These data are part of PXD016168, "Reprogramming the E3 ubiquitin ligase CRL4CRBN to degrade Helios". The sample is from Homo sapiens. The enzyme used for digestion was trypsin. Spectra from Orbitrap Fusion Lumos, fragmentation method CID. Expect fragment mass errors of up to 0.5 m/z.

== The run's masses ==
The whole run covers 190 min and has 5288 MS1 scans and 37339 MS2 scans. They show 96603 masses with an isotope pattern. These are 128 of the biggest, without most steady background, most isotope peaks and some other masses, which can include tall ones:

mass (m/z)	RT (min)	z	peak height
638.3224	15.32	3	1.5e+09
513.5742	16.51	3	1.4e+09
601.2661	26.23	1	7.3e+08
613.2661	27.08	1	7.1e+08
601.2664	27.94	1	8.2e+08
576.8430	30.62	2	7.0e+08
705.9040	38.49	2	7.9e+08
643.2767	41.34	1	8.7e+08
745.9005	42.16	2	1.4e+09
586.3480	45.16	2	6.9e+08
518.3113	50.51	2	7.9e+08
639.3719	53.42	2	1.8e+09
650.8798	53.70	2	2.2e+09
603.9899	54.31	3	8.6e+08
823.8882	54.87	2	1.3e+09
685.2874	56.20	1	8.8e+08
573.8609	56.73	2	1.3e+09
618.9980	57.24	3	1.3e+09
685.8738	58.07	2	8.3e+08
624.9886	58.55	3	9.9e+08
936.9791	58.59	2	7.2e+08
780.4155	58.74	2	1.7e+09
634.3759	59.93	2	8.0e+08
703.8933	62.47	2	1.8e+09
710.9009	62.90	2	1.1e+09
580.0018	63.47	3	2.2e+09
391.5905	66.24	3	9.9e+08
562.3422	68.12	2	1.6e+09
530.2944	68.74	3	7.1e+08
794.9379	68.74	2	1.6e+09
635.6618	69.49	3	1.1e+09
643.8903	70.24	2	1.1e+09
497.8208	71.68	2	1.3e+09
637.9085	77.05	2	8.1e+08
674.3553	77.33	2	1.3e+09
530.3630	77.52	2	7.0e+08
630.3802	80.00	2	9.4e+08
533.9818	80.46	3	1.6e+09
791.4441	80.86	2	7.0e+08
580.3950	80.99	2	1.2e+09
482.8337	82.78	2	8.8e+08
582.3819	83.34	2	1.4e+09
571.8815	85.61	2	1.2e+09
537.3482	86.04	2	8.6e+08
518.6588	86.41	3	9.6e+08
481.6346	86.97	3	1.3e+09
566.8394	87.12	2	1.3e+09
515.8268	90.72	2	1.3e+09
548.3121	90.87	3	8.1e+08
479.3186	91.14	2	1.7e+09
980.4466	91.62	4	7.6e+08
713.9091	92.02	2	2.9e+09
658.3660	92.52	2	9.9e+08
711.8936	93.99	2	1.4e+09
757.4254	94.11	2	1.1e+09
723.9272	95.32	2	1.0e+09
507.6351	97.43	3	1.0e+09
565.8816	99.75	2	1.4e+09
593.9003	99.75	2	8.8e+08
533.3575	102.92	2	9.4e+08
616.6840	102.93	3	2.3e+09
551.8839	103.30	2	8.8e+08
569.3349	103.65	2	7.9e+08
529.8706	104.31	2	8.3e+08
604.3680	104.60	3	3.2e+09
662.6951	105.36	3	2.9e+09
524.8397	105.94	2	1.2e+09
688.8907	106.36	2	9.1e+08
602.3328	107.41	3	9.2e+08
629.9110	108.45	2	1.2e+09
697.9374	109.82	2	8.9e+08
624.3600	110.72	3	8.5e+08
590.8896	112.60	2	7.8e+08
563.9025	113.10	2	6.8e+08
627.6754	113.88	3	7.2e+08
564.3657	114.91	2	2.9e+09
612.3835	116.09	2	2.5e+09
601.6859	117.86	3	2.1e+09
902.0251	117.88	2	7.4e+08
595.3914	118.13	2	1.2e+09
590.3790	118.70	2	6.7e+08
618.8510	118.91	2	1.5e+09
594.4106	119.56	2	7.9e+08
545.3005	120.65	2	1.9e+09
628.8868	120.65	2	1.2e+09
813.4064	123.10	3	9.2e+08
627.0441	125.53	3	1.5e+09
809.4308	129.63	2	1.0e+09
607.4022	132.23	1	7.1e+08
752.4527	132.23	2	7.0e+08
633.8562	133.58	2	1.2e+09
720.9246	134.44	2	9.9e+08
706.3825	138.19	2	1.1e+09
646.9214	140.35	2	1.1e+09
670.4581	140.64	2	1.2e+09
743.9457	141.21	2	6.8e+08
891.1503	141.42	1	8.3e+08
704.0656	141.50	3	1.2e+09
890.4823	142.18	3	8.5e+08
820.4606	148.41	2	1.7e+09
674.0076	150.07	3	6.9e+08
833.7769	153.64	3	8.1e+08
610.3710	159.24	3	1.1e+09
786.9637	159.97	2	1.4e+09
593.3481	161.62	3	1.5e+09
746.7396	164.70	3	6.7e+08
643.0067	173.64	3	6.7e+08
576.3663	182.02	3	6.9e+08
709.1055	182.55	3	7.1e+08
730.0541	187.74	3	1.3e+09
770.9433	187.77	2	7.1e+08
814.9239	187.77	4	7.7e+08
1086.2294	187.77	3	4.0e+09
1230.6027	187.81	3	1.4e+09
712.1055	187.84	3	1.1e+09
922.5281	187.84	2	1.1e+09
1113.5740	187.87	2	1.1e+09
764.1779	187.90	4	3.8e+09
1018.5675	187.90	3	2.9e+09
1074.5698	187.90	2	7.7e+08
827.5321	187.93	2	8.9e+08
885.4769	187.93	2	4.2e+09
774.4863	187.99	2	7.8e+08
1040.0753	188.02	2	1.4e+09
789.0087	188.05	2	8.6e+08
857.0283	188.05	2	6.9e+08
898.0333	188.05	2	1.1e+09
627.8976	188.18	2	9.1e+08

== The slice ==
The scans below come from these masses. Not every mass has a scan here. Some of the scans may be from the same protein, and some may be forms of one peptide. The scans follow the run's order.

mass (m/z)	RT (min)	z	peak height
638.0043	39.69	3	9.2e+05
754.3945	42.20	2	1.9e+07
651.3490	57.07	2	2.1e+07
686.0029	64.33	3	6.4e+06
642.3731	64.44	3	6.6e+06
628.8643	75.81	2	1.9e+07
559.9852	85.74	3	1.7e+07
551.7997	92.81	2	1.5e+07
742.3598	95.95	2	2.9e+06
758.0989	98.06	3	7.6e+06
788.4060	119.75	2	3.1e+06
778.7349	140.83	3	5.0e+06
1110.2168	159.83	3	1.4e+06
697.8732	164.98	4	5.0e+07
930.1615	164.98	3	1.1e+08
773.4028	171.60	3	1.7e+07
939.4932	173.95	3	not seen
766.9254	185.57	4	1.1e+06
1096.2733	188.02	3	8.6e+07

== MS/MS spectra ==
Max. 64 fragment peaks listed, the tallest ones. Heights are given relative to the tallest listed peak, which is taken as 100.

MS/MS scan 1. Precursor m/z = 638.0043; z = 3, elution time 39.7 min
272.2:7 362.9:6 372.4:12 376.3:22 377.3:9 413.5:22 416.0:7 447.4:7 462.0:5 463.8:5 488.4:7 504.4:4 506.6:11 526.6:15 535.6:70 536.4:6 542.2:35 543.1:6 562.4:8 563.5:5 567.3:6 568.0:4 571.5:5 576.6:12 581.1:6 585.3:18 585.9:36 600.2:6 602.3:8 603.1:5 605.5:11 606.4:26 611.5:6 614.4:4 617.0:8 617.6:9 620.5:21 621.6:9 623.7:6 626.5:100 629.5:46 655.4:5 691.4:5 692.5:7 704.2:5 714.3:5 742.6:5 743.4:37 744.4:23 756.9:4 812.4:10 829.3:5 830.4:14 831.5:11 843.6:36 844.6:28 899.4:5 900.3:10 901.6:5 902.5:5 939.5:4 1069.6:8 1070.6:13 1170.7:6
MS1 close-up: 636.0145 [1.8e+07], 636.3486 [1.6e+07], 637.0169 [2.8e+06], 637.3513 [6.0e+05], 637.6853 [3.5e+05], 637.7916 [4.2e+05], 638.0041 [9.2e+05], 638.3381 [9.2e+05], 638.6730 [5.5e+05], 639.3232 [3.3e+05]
Sequences that fit:
1) (tmt)-PSQLSTPAASPSASEPR	0.99
Interpreted peaks:
272.2 7 y2
362.9 6 ?
372.4 12 y7(2+)
376.3 22 ?
377.3 9 ?
413.5 22 ?
416.0 7 y8(2+)
447.4 7 ?
462.0 5 ?
463.8 5 ?
488.4 7 y4
504.4 4 ?
506.6 11 b8(2+)
526.6 15 ?
535.6 70 y11(2+)
536.4 6 ?
542.2 35 b9(2+) or b3
543.1 6 ?
562.4 8 ?
563.5 5 ?
567.3 6 ?
568.0 4 ?
571.5 5 ?
576.6 12 ?
581.1 6 ?
585.3 18 b10(2+)
585.9 36 y12(2+)
600.2 6 ?
602.3 8 ?
603.1 5 ?
605.5 11 ?
606.4 26 ?
611.5 6 ?
614.4 4 ?
617.0 8 ?
617.6 9 ?
620.5 21 y13-18(2+)
621.6 9 ?
623.7 6 ?
626.5 100 ?
629.5 46 y13(2+)
655.4 5 b4
691.4 5 ?
692.5 7 ?
704.2 5 ?
714.3 5 ?
742.6 5 b5
743.4 37 y7
744.4 23 y7 M+1
756.9 4 ?
812.4 10 ?
829.3 5 ?
830.4 14 y8
831.5 11 ?
843.6 36 b6
844.6 28 ?
899.4 5 ?
900.3 10 ?
901.6 5 ?
902.5 5 ?
939.5 4 ?
1069.6 8 y11
1070.6 13 ?
1170.7 6 y12

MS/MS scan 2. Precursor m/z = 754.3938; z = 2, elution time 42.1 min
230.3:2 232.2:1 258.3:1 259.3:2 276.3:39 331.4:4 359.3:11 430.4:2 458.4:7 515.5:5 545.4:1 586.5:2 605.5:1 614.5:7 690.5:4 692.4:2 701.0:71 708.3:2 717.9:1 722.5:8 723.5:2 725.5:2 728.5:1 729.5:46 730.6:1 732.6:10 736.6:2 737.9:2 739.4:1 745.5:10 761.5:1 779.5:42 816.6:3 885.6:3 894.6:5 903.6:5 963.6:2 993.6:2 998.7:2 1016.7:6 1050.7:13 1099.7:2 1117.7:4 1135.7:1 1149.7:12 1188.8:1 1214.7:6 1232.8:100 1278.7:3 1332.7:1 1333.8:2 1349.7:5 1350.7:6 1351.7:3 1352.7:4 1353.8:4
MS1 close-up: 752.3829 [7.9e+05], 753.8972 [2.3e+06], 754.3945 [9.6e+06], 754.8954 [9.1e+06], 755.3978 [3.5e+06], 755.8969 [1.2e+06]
Sequences that fit:
1) (tmt)-EVGVDSSLTDTR	0.99
Interpreted peaks:
230.3 2 ?
232.2 1 ?
258.3 1 ?
259.3 2 ?
276.3 39 y2
331.4 4 a1
359.3 11 b1
430.4 2 a2
458.4 7 b2
515.5 5 b3
545.4 1 ?
586.5 2 ?
605.5 1 y5
614.5 7 b4
690.5 4 ?
692.4 2 y6
701.0 71 ?
708.3 2 ?
717.9 1 ?
722.5 8 ?
723.5 2 ?
725.5 2 ?
728.5 1 ?
729.5 46 b5
730.6 1 b5 M+1
732.6 10 ?
736.6 2 ?
737.9 2 ?
739.4 1 ?
745.5 10 precursor-18(2+)
761.5 1 y7-18
779.5 42 y7
816.6 3 b6
885.6 3 b7-18
894.6 5 y8
903.6 5 b7
963.6 2 ?
993.6 2 ?
998.7 2 b8-18
1016.7 6 b8
1050.7 13 y10
1099.7 2 b9-18
1117.7 4 b9
1135.7 1 ?
1149.7 12 y11
1188.8 1 ?
1214.7 6 b10-18
1232.8 100 b10
1278.7 3 ?
1332.7 1 ?
1333.8 2 b11
1349.7 5 ?
1350.7 6 ?
1351.7 3 ?
1352.7 4 ?
1353.8 4 ?

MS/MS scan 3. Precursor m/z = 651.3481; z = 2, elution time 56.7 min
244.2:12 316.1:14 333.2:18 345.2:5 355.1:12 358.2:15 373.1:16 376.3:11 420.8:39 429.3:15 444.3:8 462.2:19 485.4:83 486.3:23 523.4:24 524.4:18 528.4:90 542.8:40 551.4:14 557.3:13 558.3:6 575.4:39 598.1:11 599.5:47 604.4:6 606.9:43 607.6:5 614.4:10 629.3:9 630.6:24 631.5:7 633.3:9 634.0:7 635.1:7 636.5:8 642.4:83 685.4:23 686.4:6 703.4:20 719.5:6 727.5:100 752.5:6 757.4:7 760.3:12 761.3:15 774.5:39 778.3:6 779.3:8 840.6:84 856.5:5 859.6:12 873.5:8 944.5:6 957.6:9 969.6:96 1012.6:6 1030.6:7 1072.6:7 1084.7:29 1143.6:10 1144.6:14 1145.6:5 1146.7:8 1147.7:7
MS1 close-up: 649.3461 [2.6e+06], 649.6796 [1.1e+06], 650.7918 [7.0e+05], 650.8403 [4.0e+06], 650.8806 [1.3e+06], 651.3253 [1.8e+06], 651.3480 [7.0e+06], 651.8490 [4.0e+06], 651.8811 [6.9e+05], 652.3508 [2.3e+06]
Sequences that fit:
1) (tmt)-QAVAQLEDQA	0.99
Interpreted peaks:
244.2 12 ?
316.1 14 y3-17
333.2 18 y3
345.2 5 ?
355.1 12 ?
358.2 15 b1
373.1 16 ?
376.3 11 ?
420.8 39 ?
429.3 15 b2
444.3 8 y4-18
462.2 19 y4
485.4 83 ?
486.3 23 ?
523.4 24 ?
524.4 18 ?
528.4 90 b3
542.8 40 ?
551.4 14 ?
557.3 13 y5-18
558.3 6 ?
575.4 39 y5
598.1 11 ?
599.5 47 b4
604.4 6 ?
606.9 43 ?
607.6 5 ?
614.4 10 ?
629.3 9 ?
630.6 24 ?
631.5 7 ?
633.3 9 ?
634.0 7 ?
635.1 7 ?
636.5 8 ?
642.4 83 precursor-18(2+)
685.4 23 y6-18
686.4 6 ?
703.4 20 y6
719.5 6 ?
727.5 100 b5
752.5 6 ?
757.4 7 y7-17
760.3 12 ?
761.3 15 ?
774.5 39 y7
778.3 6 ?
779.3 8 ?
840.6 84 b6
856.5 5 y8-17
859.6 12 ?
873.5 8 y8
944.5 6 y9
957.6 9 ?
969.6 96 b7
1012.6 6 ?
1030.6 7 ?
1072.6 7 ?
1084.7 29 b8
1143.6 10 ?
1144.6 14 ?
1145.6 5 ?
1146.7 8 ?
1147.7 7 ?

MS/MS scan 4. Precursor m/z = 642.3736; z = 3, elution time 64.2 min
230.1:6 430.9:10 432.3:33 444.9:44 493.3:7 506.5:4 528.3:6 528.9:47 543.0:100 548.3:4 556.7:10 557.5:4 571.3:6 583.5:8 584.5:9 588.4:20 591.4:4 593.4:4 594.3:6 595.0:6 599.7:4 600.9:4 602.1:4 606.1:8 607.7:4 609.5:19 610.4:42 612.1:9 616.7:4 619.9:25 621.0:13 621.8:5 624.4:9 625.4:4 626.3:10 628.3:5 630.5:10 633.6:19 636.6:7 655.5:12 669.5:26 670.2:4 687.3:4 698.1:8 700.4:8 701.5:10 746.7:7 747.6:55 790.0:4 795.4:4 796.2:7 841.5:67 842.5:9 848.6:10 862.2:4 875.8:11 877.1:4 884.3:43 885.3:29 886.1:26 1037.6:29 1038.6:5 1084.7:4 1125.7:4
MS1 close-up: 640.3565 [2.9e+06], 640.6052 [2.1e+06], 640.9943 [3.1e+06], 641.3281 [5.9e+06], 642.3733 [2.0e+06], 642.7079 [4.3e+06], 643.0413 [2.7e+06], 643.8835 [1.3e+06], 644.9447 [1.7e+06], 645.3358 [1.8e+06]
Sequences that fit:
1) (tmt)-SDVK(tmt)PVPGVPGVC(cam)R	0.99
Interpreted peaks:
230.1 6 ?
430.9 10 ?
432.3 33 b2
444.9 44 b4(2+)
493.3 7 ?
506.5 4 ?
528.3 6 ?
528.9 47 ?
543.0 100 b6(2+)
548.3 4 ?
556.7 10 ?
557.5 4 ?
571.3 6 y5-17
583.5 8 ?
584.5 9 ?
588.4 20 y5
591.4 4 b7(2+)
593.4 4 ?
594.3 6 ?
595.0 6 ?
599.7 4 ?
600.9 4 ?
602.1 4 ?
606.1 8 ?
607.7 4 ?
609.5 19 ?
610.4 42 ?
612.1 9 ?
616.7 4 ?
619.9 25 b8(2+)
621.0 13 ?
621.8 5 ?
624.4 9 ?
625.4 4 ?
626.3 10 ?
628.3 5 ?
630.5 10 ?
633.6 19 ?
636.6 7 precursor-18(3+)
655.5 12 ?
669.5 26 b9(2+) or y6-18
670.2 4 ?
687.3 4 y6
698.1 8 y11(2+)
700.4 8 ?
701.5 10 ?
746.7 7 b11(2+)
747.6 55 y12(2+)
790.0 4 ?
795.4 4 ?
796.2 7 ?
841.5 67 y8
842.5 9 y8 M+1
848.6 10 ?
862.2 4 ?
875.8 11 ?
877.1 4 ?
884.3 43 ?
885.3 29 ?
886.1 26 ?
1037.6 29 y10
1038.6 5 y10 M+1
1084.7 4 b6
1125.7 4 ?

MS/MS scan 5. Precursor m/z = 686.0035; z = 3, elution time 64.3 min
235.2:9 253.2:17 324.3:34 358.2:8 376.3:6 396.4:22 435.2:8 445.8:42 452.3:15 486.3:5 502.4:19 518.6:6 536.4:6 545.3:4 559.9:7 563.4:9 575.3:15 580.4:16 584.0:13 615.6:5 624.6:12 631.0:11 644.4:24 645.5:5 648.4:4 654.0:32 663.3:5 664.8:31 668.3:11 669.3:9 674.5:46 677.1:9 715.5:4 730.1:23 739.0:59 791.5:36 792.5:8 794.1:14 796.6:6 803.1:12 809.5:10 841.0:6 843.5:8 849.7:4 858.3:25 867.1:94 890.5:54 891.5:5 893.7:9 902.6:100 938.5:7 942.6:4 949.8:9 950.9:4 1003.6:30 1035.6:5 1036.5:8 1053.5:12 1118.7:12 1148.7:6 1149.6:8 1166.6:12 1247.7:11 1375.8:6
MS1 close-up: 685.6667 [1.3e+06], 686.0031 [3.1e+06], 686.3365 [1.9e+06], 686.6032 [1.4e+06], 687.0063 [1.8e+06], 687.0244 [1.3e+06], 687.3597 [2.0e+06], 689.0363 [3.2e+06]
Sequences that fit:
1) (tmt)-DANNFVLDEQTQQAPH	0.99
Interpreted peaks:
235.2 9 y2-18
253.2 17 y2
324.3 34 y3
358.2 8 ?
376.3 6 ?
396.4 22 b5(2+) or y7-18(2+)
435.2 8 y4-17
445.8 42 b6(2+)
452.3 15 y4
486.3 5 ?
502.4 19 a3
518.6 6 ?
536.4 6 ?
545.3 4 ?
559.9 7 b8(2+)
563.4 9 y5-17
575.3 15 ?
580.4 16 y5
584.0 13 y10(2+)
615.6 5 b9-18(2+)
624.6 12 b9(2+) or y11-18(2+)
631.0 11 ?
644.4 24 b4
645.5 5 b4 M+1
648.4 4 ?
654.0 32 ?
663.3 5 y6-18
664.8 31 ?
668.3 11 ?
669.3 9 ?
674.5 46 ?
677.1 9 ?
715.5 4 ?
730.1 23 b11-18(2+)
739.0 59 b11(2+)
791.5 36 b5
792.5 8 ?
794.1 14 b12-18(2+)
796.6 6 ?
803.1 12 b12(2+)
809.5 10 y7
841.0 6 ?
843.5 8 ?
849.7 4 ?
858.3 25 b13-18(2+)
867.1 94 b13(2+)
890.5 54 b6
891.5 5 b6 M+1
893.7 9 b14-18(2+)
902.6 100 b14(2+)
938.5 7 y8
942.6 4 ?
949.8 9 ?
950.9 4 ?
1003.6 30 b7
1035.6 5 y9-18
1036.5 8 y9-17
1053.5 12 y9
1118.7 12 b8
1148.7 6 y10-18
1149.6 8 y10-17
1166.6 12 y10
1247.7 11 b9
1375.8 6 b10

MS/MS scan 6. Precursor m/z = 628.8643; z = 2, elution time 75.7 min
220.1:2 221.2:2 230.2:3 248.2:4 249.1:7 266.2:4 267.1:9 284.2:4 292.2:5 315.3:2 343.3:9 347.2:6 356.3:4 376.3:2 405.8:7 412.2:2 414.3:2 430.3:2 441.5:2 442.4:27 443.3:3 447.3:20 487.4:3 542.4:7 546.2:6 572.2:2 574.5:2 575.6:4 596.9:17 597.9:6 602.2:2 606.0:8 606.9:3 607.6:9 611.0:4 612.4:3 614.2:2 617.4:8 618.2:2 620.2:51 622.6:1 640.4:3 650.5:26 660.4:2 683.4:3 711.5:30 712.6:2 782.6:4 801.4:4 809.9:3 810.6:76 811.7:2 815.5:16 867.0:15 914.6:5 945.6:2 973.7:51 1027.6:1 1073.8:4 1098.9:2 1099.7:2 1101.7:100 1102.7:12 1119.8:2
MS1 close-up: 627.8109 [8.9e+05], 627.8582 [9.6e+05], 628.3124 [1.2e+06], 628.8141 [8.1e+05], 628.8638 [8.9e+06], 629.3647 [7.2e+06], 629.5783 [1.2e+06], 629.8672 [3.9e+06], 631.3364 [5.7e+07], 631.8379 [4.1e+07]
Sequences that fit:
1) (tmt)-LVPTAVYQH	0.99
Interpreted peaks:
220.1 2 ?
221.2 2 ?
230.2 3 ?
248.2 4 ?
249.1 7 ?
266.2 4 y2-18
267.1 9 y2-17
284.2 4 y2
292.2 5 ?
315.3 2 a1
343.3 9 b1
347.2 6 ?
356.3 4 ?
376.3 2 ?
405.8 7 ?
412.2 2 ?
414.3 2 a2
430.3 2 y3-17
441.5 2 ?
442.4 27 b2
443.3 3 b2 M+1
447.3 20 y3
487.4 3 ?
542.4 7 ?
546.2 6 y4
572.2 2 ?
574.5 2 ?
575.6 4 ?
596.9 17 ?
597.9 6 ?
602.2 2 ?
606.0 8 ?
606.9 3 ?
607.6 9 ?
611.0 4 ?
612.4 3 ?
614.2 2 ?
617.4 8 y5
618.2 2 y5 M+1
620.2 51 precursor-18(2+)
622.6 1 ?
640.4 3 b4
650.5 26 ?
660.4 2 ?
683.4 3 ?
711.5 30 b5
712.6 2 b5 M+1
782.6 4 a6
801.4 4 ?
809.9 3 ?
810.6 76 b6
811.7 2 b6 M+1
815.5 16 y7
867.0 15 ?
914.6 5 y8
945.6 2 ?
973.7 51 b7
1027.6 1 ?
1073.8 4 a8
1098.9 2 ?
1099.7 2 ?
1101.7 100 b8
1102.7 12 b8 M+1
1119.8 2 ?

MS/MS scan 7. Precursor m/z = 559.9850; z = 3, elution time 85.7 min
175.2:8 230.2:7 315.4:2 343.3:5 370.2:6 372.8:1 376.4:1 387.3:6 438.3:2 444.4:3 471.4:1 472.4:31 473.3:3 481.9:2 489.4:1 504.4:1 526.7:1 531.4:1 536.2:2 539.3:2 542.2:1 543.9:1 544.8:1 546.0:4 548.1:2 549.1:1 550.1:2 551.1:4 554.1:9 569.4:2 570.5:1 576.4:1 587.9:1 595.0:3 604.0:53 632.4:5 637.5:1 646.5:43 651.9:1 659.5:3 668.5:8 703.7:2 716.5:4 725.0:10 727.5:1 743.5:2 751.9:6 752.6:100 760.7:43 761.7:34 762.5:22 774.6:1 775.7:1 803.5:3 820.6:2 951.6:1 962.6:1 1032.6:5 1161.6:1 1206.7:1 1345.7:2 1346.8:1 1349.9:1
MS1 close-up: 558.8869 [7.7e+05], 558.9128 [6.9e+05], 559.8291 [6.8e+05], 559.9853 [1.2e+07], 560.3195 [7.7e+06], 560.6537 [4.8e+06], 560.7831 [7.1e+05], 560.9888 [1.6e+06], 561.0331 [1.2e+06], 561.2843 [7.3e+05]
Sequences that fit:
1) (tmt)-LEPFSMK(tmt)PDR	0.99
Interpreted peaks:
175.2 8 y1
230.2 7 ?
315.4 2 ?
343.3 5 b1
370.2 6 y3-17
372.8 1 ?
376.4 1 ?
387.3 6 y3
438.3 2 ?
444.4 3 a2
471.4 1 ?
472.4 31 b2
473.3 3 b2 M+1
481.9 2 y6(2+)
489.4 1 ?
504.4 1 ?
526.7 1 ?
531.4 1 ?
536.2 2 ?
539.3 2 ?
542.2 1 ?
543.9 1 ?
544.8 1 ?
546.0 4 ?
548.1 2 ?
549.1 1 ?
550.1 2 ?
551.1 4 ?
554.1 9 precursor-18(3+)
569.4 2 ?
570.5 1 ?
576.4 1 ?
587.9 1 ?
595.0 3 y8-18(2+)
604.0 53 y8(2+)
632.4 5 ?
637.5 1 ?
646.5 43 b7(2+)
651.9 1 ?
659.5 3 y9-18(2+)
668.5 8 y9(2+)
703.7 2 ?
716.5 4 b4
725.0 10 ?
727.5 1 ?
743.5 2 ?
751.9 6 ?
752.6 100 b9(2+)
760.7 43 ?
761.7 34 ?
762.5 22 ?
774.6 1 ?
775.7 1 ?
803.5 3 b5
820.6 2 ?
951.6 1 ?
962.6 1 y6
1032.6 5 ?
1161.6 1 ?
1206.7 1 y8
1345.7 2 ?
1346.8 1 ?
1349.9 1 ?

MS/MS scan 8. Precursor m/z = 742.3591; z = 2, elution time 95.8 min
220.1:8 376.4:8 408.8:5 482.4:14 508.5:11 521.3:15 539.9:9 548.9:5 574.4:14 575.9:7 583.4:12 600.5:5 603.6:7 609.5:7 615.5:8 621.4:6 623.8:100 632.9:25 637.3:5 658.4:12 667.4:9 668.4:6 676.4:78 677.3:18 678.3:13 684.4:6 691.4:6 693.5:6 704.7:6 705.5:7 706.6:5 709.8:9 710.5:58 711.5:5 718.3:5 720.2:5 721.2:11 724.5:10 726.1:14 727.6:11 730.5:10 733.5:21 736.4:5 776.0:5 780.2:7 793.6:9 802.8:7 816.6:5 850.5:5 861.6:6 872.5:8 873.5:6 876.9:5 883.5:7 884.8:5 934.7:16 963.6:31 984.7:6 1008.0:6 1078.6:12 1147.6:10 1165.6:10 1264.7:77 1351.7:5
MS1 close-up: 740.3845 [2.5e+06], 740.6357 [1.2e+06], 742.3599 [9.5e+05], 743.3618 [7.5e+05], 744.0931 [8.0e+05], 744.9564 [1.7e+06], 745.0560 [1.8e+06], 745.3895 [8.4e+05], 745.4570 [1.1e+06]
Sequences that fit: unknown

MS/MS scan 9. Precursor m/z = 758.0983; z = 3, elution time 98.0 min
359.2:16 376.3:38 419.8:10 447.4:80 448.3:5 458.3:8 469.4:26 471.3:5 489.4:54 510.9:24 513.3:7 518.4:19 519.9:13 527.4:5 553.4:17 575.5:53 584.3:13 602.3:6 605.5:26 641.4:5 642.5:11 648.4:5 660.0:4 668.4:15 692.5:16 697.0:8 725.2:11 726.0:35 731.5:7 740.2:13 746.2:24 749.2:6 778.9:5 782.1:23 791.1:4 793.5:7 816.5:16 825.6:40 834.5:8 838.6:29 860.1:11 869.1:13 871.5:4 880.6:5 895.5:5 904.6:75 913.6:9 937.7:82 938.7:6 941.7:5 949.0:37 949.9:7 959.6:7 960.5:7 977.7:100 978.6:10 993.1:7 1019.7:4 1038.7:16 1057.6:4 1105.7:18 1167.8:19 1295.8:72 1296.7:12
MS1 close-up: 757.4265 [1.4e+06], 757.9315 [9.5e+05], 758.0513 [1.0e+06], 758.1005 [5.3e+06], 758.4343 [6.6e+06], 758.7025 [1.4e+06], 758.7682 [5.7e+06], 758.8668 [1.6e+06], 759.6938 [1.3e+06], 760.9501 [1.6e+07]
Sequences that fit:
1) (tmt)-VVVDPVVTEQPSTSSAAK(tmt)	0.99
Interpreted peaks:
359.2 16 y1-17
376.3 38 y1
419.8 10 b6(2+)
447.4 80 y2
448.3 5 y2 M+1
458.3 8 ?
469.4 26 b7(2+)
471.3 5 ?
489.4 54 y8(2+)
510.9 24 ?
513.3 7 ?
518.4 19 y3
519.9 13 b8(2+)
527.4 5 b3
553.4 17 y9(2+)
575.5 53 b9-18(2+)
584.3 13 b9(2+)
602.3 6 ?
605.5 26 y4
641.4 5 ?
642.5 11 b4
648.4 5 b10(2+)
660.0 4 ?
668.4 15 y11(2+)
692.5 16 y5
697.0 8 b11(2+)
725.2 11 ?
726.0 35 ?
731.5 7 b12-18(2+)
740.2 13 ?
746.2 24 ?
749.2 6 ?
778.9 5 ?
782.1 23 b13-18(2+)
791.1 4 b13(2+)
793.5 7 y6
816.5 16 ?
825.6 40 b14-18(2+)
834.5 8 b14(2+)
838.6 29 b6
860.1 11 ?
869.1 13 b15-18(2+)
871.5 4 ?
880.6 5 y7
895.5 5 ?
904.6 75 b16-18(2+)
913.6 9 b16(2+)
937.7 82 b7
938.7 6 b7 M+1
941.7 5 ?
949.0 37 b17(2+)
949.9 7 ?
959.6 7 y8-18
960.5 7 ?
977.7 100 y8
978.6 10 y8 M+1
993.1 7 ?
1019.7 4 ?
1038.7 16 b8
1057.6 4 ?
1105.7 18 y9
1167.8 19 b9
1295.8 72 b10
1296.7 12 b10 M+1

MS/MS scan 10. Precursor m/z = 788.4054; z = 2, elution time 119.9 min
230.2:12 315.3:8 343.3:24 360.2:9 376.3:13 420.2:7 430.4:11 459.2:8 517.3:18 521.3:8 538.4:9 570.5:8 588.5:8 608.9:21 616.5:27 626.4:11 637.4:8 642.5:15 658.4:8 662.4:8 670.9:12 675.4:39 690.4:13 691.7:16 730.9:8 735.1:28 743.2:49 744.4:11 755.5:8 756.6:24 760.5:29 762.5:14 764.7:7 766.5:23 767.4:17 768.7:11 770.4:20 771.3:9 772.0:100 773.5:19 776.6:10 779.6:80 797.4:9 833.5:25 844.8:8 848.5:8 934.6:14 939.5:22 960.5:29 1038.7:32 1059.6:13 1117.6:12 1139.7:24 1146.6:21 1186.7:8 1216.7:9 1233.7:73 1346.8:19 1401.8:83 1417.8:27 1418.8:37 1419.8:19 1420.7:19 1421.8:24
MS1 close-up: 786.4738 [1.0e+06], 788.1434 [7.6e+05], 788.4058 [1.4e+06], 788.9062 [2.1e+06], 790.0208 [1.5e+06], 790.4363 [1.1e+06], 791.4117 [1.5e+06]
Sequences that fit:
1) (tmt)-LSSVYC(cam)VTFDR	0.99
Interpreted peaks:
230.2 12 ?
315.3 8 a1
343.3 24 b1
360.2 9 ?
376.3 13 ?
420.2 7 y3-17
430.4 11 b2
459.2 8 ?
517.3 18 b3
521.3 8 ?
538.4 9 y4
570.5 8 ?
588.5 8 a4
608.9 21 ?
616.5 27 b4
626.4 11 ?
637.4 8 y5
642.5 15 ?
658.4 8 ?
662.4 8 ?
670.9 12 ?
675.4 39 ?
690.4 13 ?
691.7 16 ?
730.9 8 ?
735.1 28 ?
743.2 49 ?
744.4 11 ?
755.5 8 ?
756.6 24 ?
760.5 29 ?
762.5 14 ?
764.7 7 ?
766.5 23 ?
767.4 17 ?
768.7 11 ?
770.4 20 ?
771.3 9 ?
772.0 100 ?
773.5 19 ?
776.6 10 ?
779.6 80 ?
797.4 9 y6
833.5 25 ?
844.8 8 ?
848.5 8 ?
934.6 14 ?
939.5 22 b6
960.5 29 y7
1038.7 32 b7
1059.6 13 y8
1117.6 12 ?
1139.7 24 b8
1146.6 21 y9
1186.7 8 ?
1216.7 9 ?
1233.7 73 y10
1346.8 19 ?
1401.8 83 b10
1417.8 27 ?
1418.8 37 ?
1419.8 19 ?
1420.7 19 ?
1421.8 24 ?

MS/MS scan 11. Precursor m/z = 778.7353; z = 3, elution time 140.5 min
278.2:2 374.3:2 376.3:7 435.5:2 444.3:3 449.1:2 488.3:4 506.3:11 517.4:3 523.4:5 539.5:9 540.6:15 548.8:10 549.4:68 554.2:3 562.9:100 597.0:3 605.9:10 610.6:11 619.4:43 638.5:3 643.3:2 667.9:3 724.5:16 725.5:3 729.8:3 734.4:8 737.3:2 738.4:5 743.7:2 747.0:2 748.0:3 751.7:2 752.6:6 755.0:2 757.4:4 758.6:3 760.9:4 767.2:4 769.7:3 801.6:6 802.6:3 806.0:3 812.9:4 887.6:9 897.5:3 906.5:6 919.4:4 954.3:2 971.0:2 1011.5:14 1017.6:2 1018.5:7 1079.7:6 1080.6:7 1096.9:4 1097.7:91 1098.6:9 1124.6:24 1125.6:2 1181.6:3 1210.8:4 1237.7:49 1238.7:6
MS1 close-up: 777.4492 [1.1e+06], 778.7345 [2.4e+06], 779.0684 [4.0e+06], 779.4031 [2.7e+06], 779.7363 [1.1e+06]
Sequences that fit:
1) (tmt)-DQTC(cam)YNIIPLYNSM(ox)K(tmt)	0.99
Interpreted peaks:
278.2 2 ?
374.3 2 ?
376.3 7 y1
435.5 2 ?
444.3 3 y5(2+)
449.1 2 ?
488.3 4 ?
506.3 11 y2-17 or b6(2+)
517.4 3 ?
523.4 5 y2
539.5 9 ?
540.6 15 y7-18(2+)
548.8 10 ?
549.4 68 y7(2+)
554.2 3 ?
562.9 100 b7(2+)
597.0 3 ?
605.9 10 y8(2+)
610.6 11 y3 or b8-18(2+)
619.4 43 b8(2+)
638.5 3 ?
643.3 2 ?
667.9 3 b9(2+)
724.5 16 y4 or b10(2+)
725.5 3 ?
729.8 3 ?
734.4 8 b4
737.3 2 ?
738.4 5 ?
743.7 2 ?
747.0 2 ?
748.0 3 ?
751.7 2 ?
752.6 6 ?
755.0 2 ?
757.4 4 ?
758.6 3 ?
760.9 4 ?
767.2 4 ?
769.7 3 ?
801.6 6 ?
802.6 3 ?
806.0 3 b11(2+)
812.9 4 ?
887.6 9 y5
897.5 3 b5
906.5 6 b13(2+)
919.4 4 ?
954.3 2 ?
971.0 2 ?
1011.5 14 b6
1017.6 2 ?
1018.5 7 ?
1079.7 6 y7-18
1080.6 7 y7-17
1096.9 4 ?
1097.7 91 y7
1098.6 9 y7 M+1
1124.6 24 b7
1125.6 2 b7 M+1
1181.6 3 ?
1210.8 4 y8
1237.7 49 b8
1238.7 6 b8 M+1

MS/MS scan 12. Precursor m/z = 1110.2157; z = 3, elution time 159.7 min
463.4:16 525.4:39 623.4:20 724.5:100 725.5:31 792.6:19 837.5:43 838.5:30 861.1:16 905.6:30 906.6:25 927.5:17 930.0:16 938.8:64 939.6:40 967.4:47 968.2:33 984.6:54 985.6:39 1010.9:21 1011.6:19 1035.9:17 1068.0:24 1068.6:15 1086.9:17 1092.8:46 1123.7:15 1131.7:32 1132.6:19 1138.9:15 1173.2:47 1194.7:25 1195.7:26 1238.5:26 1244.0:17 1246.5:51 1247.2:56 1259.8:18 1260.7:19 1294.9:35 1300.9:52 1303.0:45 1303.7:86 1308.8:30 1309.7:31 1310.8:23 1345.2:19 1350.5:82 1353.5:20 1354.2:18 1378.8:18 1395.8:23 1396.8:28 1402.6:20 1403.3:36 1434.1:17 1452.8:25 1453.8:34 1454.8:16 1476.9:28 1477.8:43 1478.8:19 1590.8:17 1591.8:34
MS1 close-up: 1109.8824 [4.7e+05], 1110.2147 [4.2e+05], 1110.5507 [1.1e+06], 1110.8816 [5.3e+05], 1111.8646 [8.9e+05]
Sequences that fit:
1) (tmt)-HSAPGLLSMANSGPSTN(deam)GC(cam)QFFITC(cam)SK(tmt)	0.85
2) (tmt)-HSAPGLLSMANSGPSTNGC(cam)Q(deam)FFITC(cam)SK(tmt)	0.10
Positional isomers that this scan does not fully resolve.
Interpreted peaks under the best match:
463.4 16 y2
525.4 39 b3
623.4 20 y3
724.5 100 y4
725.5 31 y4 M+1
792.6 19 b6
837.5 43 y5
838.5 30 ?
861.1 16 ?
905.6 30 b7
906.6 25 ?
927.5 17 ?
930.0 16 y14-18(2+)
938.8 64 ?
939.6 40 ?
967.4 47 y15(2+)
968.2 33 ?
984.6 54 y6
985.6 39 y6 M+1
1010.9 21 y16(2+)
1011.6 19 ?
1035.9 17 b19(2+)
1068.0 24 y17(2+)
1068.6 15 ?
1086.9 17 ?
1092.8 46 ?
1123.7 15 b9
1131.7 32 y7
1132.6 19 y7 M+1
1138.9 15 ?
1173.2 47 b21(2+)
1194.7 25 b10
1195.7 26 ?
1238.5 26 ?
1244.0 17 ?
1246.5 51 b22(2+)
1247.2 56 ?
1259.8 18 y8
1260.7 19 ?
1294.9 35 ?
1300.9 52 ?
1303.0 45 b23(2+)
1303.7 86 ?
1308.8 30 b11
1309.7 31 b11 M+1
1310.8 23 ?
1345.2 19 ?
1350.5 82 ?
1353.5 20 ?
1354.2 18 ?
1378.8 18 b12-17
1395.8 23 b12
1396.8 28 ?
1402.6 20 ?
1403.3 36 ?
1434.1 17 b25(2+)
1452.8 25 b13
1453.8 34 ?
1454.8 16 ?
1476.9 28 y10
1477.8 43 ?
1478.8 19 ?
1590.8 17 ?
1591.8 34 y11

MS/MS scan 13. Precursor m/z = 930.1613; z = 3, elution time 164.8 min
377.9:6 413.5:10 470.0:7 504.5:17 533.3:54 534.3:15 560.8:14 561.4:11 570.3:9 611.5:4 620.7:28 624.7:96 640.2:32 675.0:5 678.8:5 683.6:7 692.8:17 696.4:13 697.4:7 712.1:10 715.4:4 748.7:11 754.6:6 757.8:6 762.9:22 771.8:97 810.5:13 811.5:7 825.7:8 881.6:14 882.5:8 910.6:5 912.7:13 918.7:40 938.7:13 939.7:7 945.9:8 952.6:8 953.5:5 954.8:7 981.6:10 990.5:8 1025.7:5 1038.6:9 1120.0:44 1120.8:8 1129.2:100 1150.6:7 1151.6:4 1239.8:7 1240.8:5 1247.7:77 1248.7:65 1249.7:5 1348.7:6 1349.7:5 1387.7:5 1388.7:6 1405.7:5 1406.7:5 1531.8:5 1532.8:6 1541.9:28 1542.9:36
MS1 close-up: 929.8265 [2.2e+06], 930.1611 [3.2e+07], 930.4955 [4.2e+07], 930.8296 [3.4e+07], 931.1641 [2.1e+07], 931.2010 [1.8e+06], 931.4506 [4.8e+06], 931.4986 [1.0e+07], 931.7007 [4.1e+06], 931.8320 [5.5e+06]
Sequences that fit:
1) (tmt)-TPAALAALSLTGSGTPPTAANYPSSSR	0.99
Interpreted peaks:
377.9 6 ?
413.5 10 b7(2+)
470.0 7 ?
504.5 17 ?
533.3 54 y5
534.3 15 y5 M+1
560.8 14 ?
561.4 11 ?
570.3 9 ?
611.5 4 ?
620.7 28 b11(2+)
624.7 96 y12(2+)
640.2 32 ?
675.0 5 y13(2+)
678.8 5 ?
683.6 7 b5
692.8 17 b13(2+)
696.4 13 y6
697.4 7 y6 M+1
712.1 10 b14-18(2+)
715.4 4 ?
748.7 11 ?
754.6 6 b6
757.8 6 ?
762.9 22 ?
771.8 97 b15(2+)
810.5 13 y7
811.5 7 y7 M+1
825.7 8 b7
881.6 14 y8
882.5 8 ?
910.6 5 ?
912.7 13 ?
918.7 40 ?
938.7 13 b8
939.7 7 b8 M+1
945.9 8 ?
952.6 8 y9
953.5 5 y9 M+1
954.8 7 b19(2+)
981.6 10 ?
990.5 8 b20(2+)
1025.7 5 b9
1038.6 9 ?
1120.0 44 ?
1120.8 8 ?
1129.2 100 ?
1150.6 7 y11
1151.6 4 y11 M+1
1239.8 7 b11
1240.8 5 b11 M+1
1247.7 77 y12
1248.7 65 y12 M+1
1249.7 5 ?
1348.7 6 y13
1349.7 5 y13 M+1
1387.7 5 y14-18
1388.7 6 y14-17
1405.7 5 y14
1406.7 5 y14 M+1
1531.8 5 y16-18
1532.8 6 y16-17
1541.9 28 b15
1542.9 36 ?

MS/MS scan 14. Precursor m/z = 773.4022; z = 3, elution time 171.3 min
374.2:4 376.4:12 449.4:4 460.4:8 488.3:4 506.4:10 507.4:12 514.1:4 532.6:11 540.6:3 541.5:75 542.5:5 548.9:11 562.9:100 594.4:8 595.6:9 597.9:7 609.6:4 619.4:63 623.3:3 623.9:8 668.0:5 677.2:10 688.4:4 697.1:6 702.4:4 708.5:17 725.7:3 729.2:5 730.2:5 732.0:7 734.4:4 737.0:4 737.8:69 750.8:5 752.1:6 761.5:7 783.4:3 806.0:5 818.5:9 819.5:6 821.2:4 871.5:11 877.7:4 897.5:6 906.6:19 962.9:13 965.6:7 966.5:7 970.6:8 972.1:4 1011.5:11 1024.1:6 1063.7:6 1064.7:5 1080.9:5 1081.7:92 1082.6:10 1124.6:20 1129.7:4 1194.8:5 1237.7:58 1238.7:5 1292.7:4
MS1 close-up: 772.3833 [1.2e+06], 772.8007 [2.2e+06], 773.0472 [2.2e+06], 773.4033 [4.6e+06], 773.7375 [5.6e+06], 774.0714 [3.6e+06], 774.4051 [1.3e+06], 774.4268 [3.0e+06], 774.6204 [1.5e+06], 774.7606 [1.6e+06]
Compared with scan 11, the neutral mass is about 16.00 Da lighter. The peaks in common include scan 11's b7, b7(2+), b8, b8(2+), b9(2+), b11(2+), b13(2+) and y1. Shifted by that mass, divided by the ion's charge: that scan's y2 to 507.4, y5 to 871.5, y7 to 1081.7, y7(2+) to 541.5, y8 to 1194.8.
Sequences that fit:
1) (tmt)-DQTC(cam)YNIIPLYNSMK(tmt)	0.99
Interpreted peaks:
374.2 4 ?
376.4 12 y1
449.4 4 ?
460.4 8 ?
488.3 4 ?
506.4 10 b6(2+)
507.4 12 y2
514.1 4 ?
532.6 11 y7-18(2+)
540.6 3 ?
541.5 75 y7(2+)
542.5 5 ?
548.9 11 ?
562.9 100 b7(2+)
594.4 8 y3
595.6 9 ?
597.9 7 y8(2+)
609.6 4 ?
619.4 63 b8(2+)
623.3 3 ?
623.9 8 ?
668.0 5 b9(2+)
677.2 10 ?
688.4 4 ?
697.1 6 ?
702.4 4 ?
708.5 17 y4
725.7 3 ?
729.2 5 ?
730.2 5 ?
732.0 7 ?
734.4 4 b4
737.0 4 ?
737.8 69 ?
750.8 5 ?
752.1 6 ?
761.5 7 ?
783.4 3 ?
806.0 5 b11(2+)
818.5 9 ?
819.5 6 ?
821.2 4 ?
871.5 11 y5
877.7 4 ?
897.5 6 b5
906.6 19 b13(2+)
962.9 13 ?
965.6 7 ?
966.5 7 ?
970.6 8 ?
972.1 4 b14(2+)
1011.5 11 b6
1024.1 6 ?
1063.7 6 y7-18
1064.7 5 ?
1080.9 5 ?
1081.7 92 y7
1082.6 10 y7 M+1
1124.6 20 b7
1129.7 4 ?
1194.8 5 y8
1237.7 58 b8
1238.7 5 b8 M+1
1292.7 4 ?

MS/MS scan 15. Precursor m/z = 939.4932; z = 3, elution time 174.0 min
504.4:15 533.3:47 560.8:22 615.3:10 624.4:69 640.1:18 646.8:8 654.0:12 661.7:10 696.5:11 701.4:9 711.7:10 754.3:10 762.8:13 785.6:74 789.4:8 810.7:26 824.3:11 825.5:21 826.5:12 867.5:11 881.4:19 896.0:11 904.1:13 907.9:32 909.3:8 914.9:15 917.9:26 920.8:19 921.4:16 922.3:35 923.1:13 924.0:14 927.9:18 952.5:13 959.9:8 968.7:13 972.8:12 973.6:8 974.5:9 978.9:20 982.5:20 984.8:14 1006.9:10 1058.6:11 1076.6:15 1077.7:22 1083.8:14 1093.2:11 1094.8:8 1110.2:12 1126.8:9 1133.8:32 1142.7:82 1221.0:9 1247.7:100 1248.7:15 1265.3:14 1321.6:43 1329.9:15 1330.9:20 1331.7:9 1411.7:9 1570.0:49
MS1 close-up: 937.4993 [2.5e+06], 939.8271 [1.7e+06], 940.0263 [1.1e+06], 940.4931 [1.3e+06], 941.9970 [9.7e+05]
Sequences that fit:
1) (tmt)-TPAALAALSLTGS(fo)GTPPTAANYPSSSR	0.20
2) (tmt)-TPAALAALS(fo)LTGSGTPPTAANYPSSSR	0.05
3) (tmt)-TPAALAALSLT(fo)GSGTPPTAANYPSSSR	0.05
Positional isomers that this scan does not fully resolve.
Interpreted peaks under the best match:
504.4 15 ?
533.3 47 y5
560.8 22 ?
615.3 10 ?
624.4 69 y12(2+)
640.1 18 ?
646.8 8 ?
654.0 12 ?
661.7 10 ?
696.5 11 y6
701.4 9 ?
711.7 10 ?
754.3 10 ?
762.8 13 ?
785.6 74 b15(2+)
789.4 8 y16(2+)
810.7 26 y7
824.3 11 ?
825.5 21 b7
826.5 12 b7 M+1
867.5 11 ?
881.4 19 y8
896.0 11 ?
904.1 13 ?
907.9 32 ?
909.3 8 ?
914.9 15 ?
917.9 26 ?
920.8 19 ?
921.4 16 ?
922.3 35 ?
923.1 13 ?
924.0 14 ?
927.9 18 ?
952.5 13 y9
959.9 8 ?
968.7 13 b19(2+)
972.8 12 ?
973.6 8 ?
974.5 9 ?
978.9 20 ?
982.5 20 ?
984.8 14 ?
1006.9 10 ?
1058.6 11 ?
1076.6 15 ?
1077.7 22 ?
1083.8 14 ?
1093.2 11 ?
1094.8 8 ?
1110.2 12 ?
1126.8 9 ?
1133.8 32 b22-18(2+)
1142.7 82 b22(2+)
1221.0 9 ?
1247.7 100 y12
1248.7 15 y12 M+1
1265.3 14 ?
1321.6 43 b26(2+)
1329.9 15 ?
1330.9 20 ?
1331.7 9 ?
1411.7 9 b13
1570.0 49 b15

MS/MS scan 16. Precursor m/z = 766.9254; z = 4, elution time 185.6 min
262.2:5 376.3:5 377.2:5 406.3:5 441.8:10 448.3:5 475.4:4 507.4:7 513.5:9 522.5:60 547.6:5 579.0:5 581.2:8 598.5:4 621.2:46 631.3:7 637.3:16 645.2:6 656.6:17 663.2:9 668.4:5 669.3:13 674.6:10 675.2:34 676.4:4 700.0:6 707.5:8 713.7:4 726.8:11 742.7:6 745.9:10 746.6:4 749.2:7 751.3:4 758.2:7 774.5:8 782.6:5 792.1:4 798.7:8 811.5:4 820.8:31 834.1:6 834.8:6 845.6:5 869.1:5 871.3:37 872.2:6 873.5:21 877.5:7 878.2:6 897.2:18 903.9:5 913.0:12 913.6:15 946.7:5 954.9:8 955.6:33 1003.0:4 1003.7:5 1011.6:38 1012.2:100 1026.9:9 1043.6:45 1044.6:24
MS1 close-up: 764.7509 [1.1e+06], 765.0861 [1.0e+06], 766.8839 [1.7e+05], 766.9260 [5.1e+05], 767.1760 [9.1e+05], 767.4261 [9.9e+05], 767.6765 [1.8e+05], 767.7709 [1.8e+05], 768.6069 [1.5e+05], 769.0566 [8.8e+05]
Sequences that fit:
1) (tmt)-IPAASAAAMNLASAR(me)TPAIPTAVNLADSR	0.85
Interpreted peaks:
262.2 5 y2
376.3 5 ?
377.2 5 ?
406.3 5 ?
441.8 10 b8(2+)
448.3 5 y4
475.4 4 ?
507.4 7 ?
513.5 9 ?
522.5 60 y10(2+)
547.6 5 ?
579.0 5 ?
581.2 8 ?
598.5 4 ?
621.2 46 ?
631.3 7 ?
637.3 16 ?
645.2 6 ?
656.6 17 ?
663.2 9 y13(2+)
668.4 5 ?
669.3 13 b5
674.6 10 ?
675.2 34 y6
676.4 4 y6 M+1
700.0 6 ?
707.5 8 ?
713.7 4 ?
726.8 11 ?
742.7 6 ?
745.9 10 ?
746.6 4 ?
749.2 7 ?
751.3 4 ?
758.2 7 ?
774.5 8 y7
782.6 5 ?
792.1 4 ?
798.7 8 y15(2+)
811.5 4 ?
820.8 31 b15(2+)
834.1 6 y16(2+)
834.8 6 ?
845.6 5 ?
869.1 5 ?
871.3 37 b16(2+)
872.2 6 ?
873.5 21 ?
877.5 7 y17(2+)
878.2 6 ?
897.2 18 ?
903.9 5 ?
913.0 12 y18(2+)
913.6 15 ?
946.7 5 ?
954.9 8 ?
955.6 33 ?
1003.0 4 ?
1003.7 5 ?
1011.6 38 b19(2+)
1012.2 100 ?
1026.9 9 y20(2+)
1043.6 45 y10
1044.6 24 y10 M+1

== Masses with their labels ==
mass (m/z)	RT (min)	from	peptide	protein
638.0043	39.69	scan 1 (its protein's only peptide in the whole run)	(tmt)-PSQLSTPAASPSASEPR	FBXW9 (rests on one peptide)
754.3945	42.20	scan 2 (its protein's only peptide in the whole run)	(tmt)-EVGVDSSLTDTR	NEK1 (rests on one peptide)
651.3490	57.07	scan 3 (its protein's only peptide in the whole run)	(tmt)-QAVAQLEDQA	SCLY (rests on one peptide)
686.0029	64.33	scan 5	(tmt)-DANNFVLDEQTQQAPH	PHIP
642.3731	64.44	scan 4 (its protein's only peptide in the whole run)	(tmt)-SDVK(tmt)PVPGVPGVC(cam)R	DTX1 (rests on one peptide)
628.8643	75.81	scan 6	(tmt)-LVPTAVYQH	PHIP
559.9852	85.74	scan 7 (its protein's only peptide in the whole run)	(tmt)-LEPFSMK(tmt)PDR	BORCS5 (rests on one peptide)
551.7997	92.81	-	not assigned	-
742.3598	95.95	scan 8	not assigned	-
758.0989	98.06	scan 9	(tmt)-VVVDPVVTEQPSTSSAAK(tmt)	PHIP
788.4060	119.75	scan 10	(tmt)-LSSVYC(cam)VTFDR	PHIP
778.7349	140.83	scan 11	(tmt)-DQTC(cam)YNIIPLYNSM(ox)K(tmt)	PHIP
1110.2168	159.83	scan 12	(tmt)-HSAPGLLSMANSGPSTN(deam)GC(cam)QFFITC(cam)SK(tmt) (site uncertain)	PPIH
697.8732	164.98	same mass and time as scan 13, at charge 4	(tmt)-TPAALAALSLTGSGTPPTAANYPSSSR	SRRM2
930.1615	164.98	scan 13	(tmt)-TPAALAALSLTGSGTPPTAANYPSSSR	SRRM2
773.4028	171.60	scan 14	(tmt)-DQTC(cam)YNIIPLYNSMK(tmt)	PHIP
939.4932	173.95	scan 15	(tmt)-TPAALAALSLTGS(fo)GTPPTAANYPSSSR (only a guess)	SRRM2, if the peptide is right
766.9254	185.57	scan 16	(tmt)-IPAASAAAMNLASAR(me)TPAIPTAVNLADSR	SRRM2
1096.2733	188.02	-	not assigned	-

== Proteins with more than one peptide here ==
- Scans 5, 6, 9, 10, 11 and 14: 5 peptides of PH-interacting protein (PHIP, Q8WWQ0). These scans cover residues 164-172, 183-193, 568-583, 1262-1276 and 1511-1528 of its 1821 residues.
- Scans 13 and 16: 2 peptides of Serine/arginine repetitive matrix protein 2 (SRRM2, Q9UQ35). These scans cover residues 2232-2260 and 2302-2328 of its 2752 residues. Scan 15 may belong here too.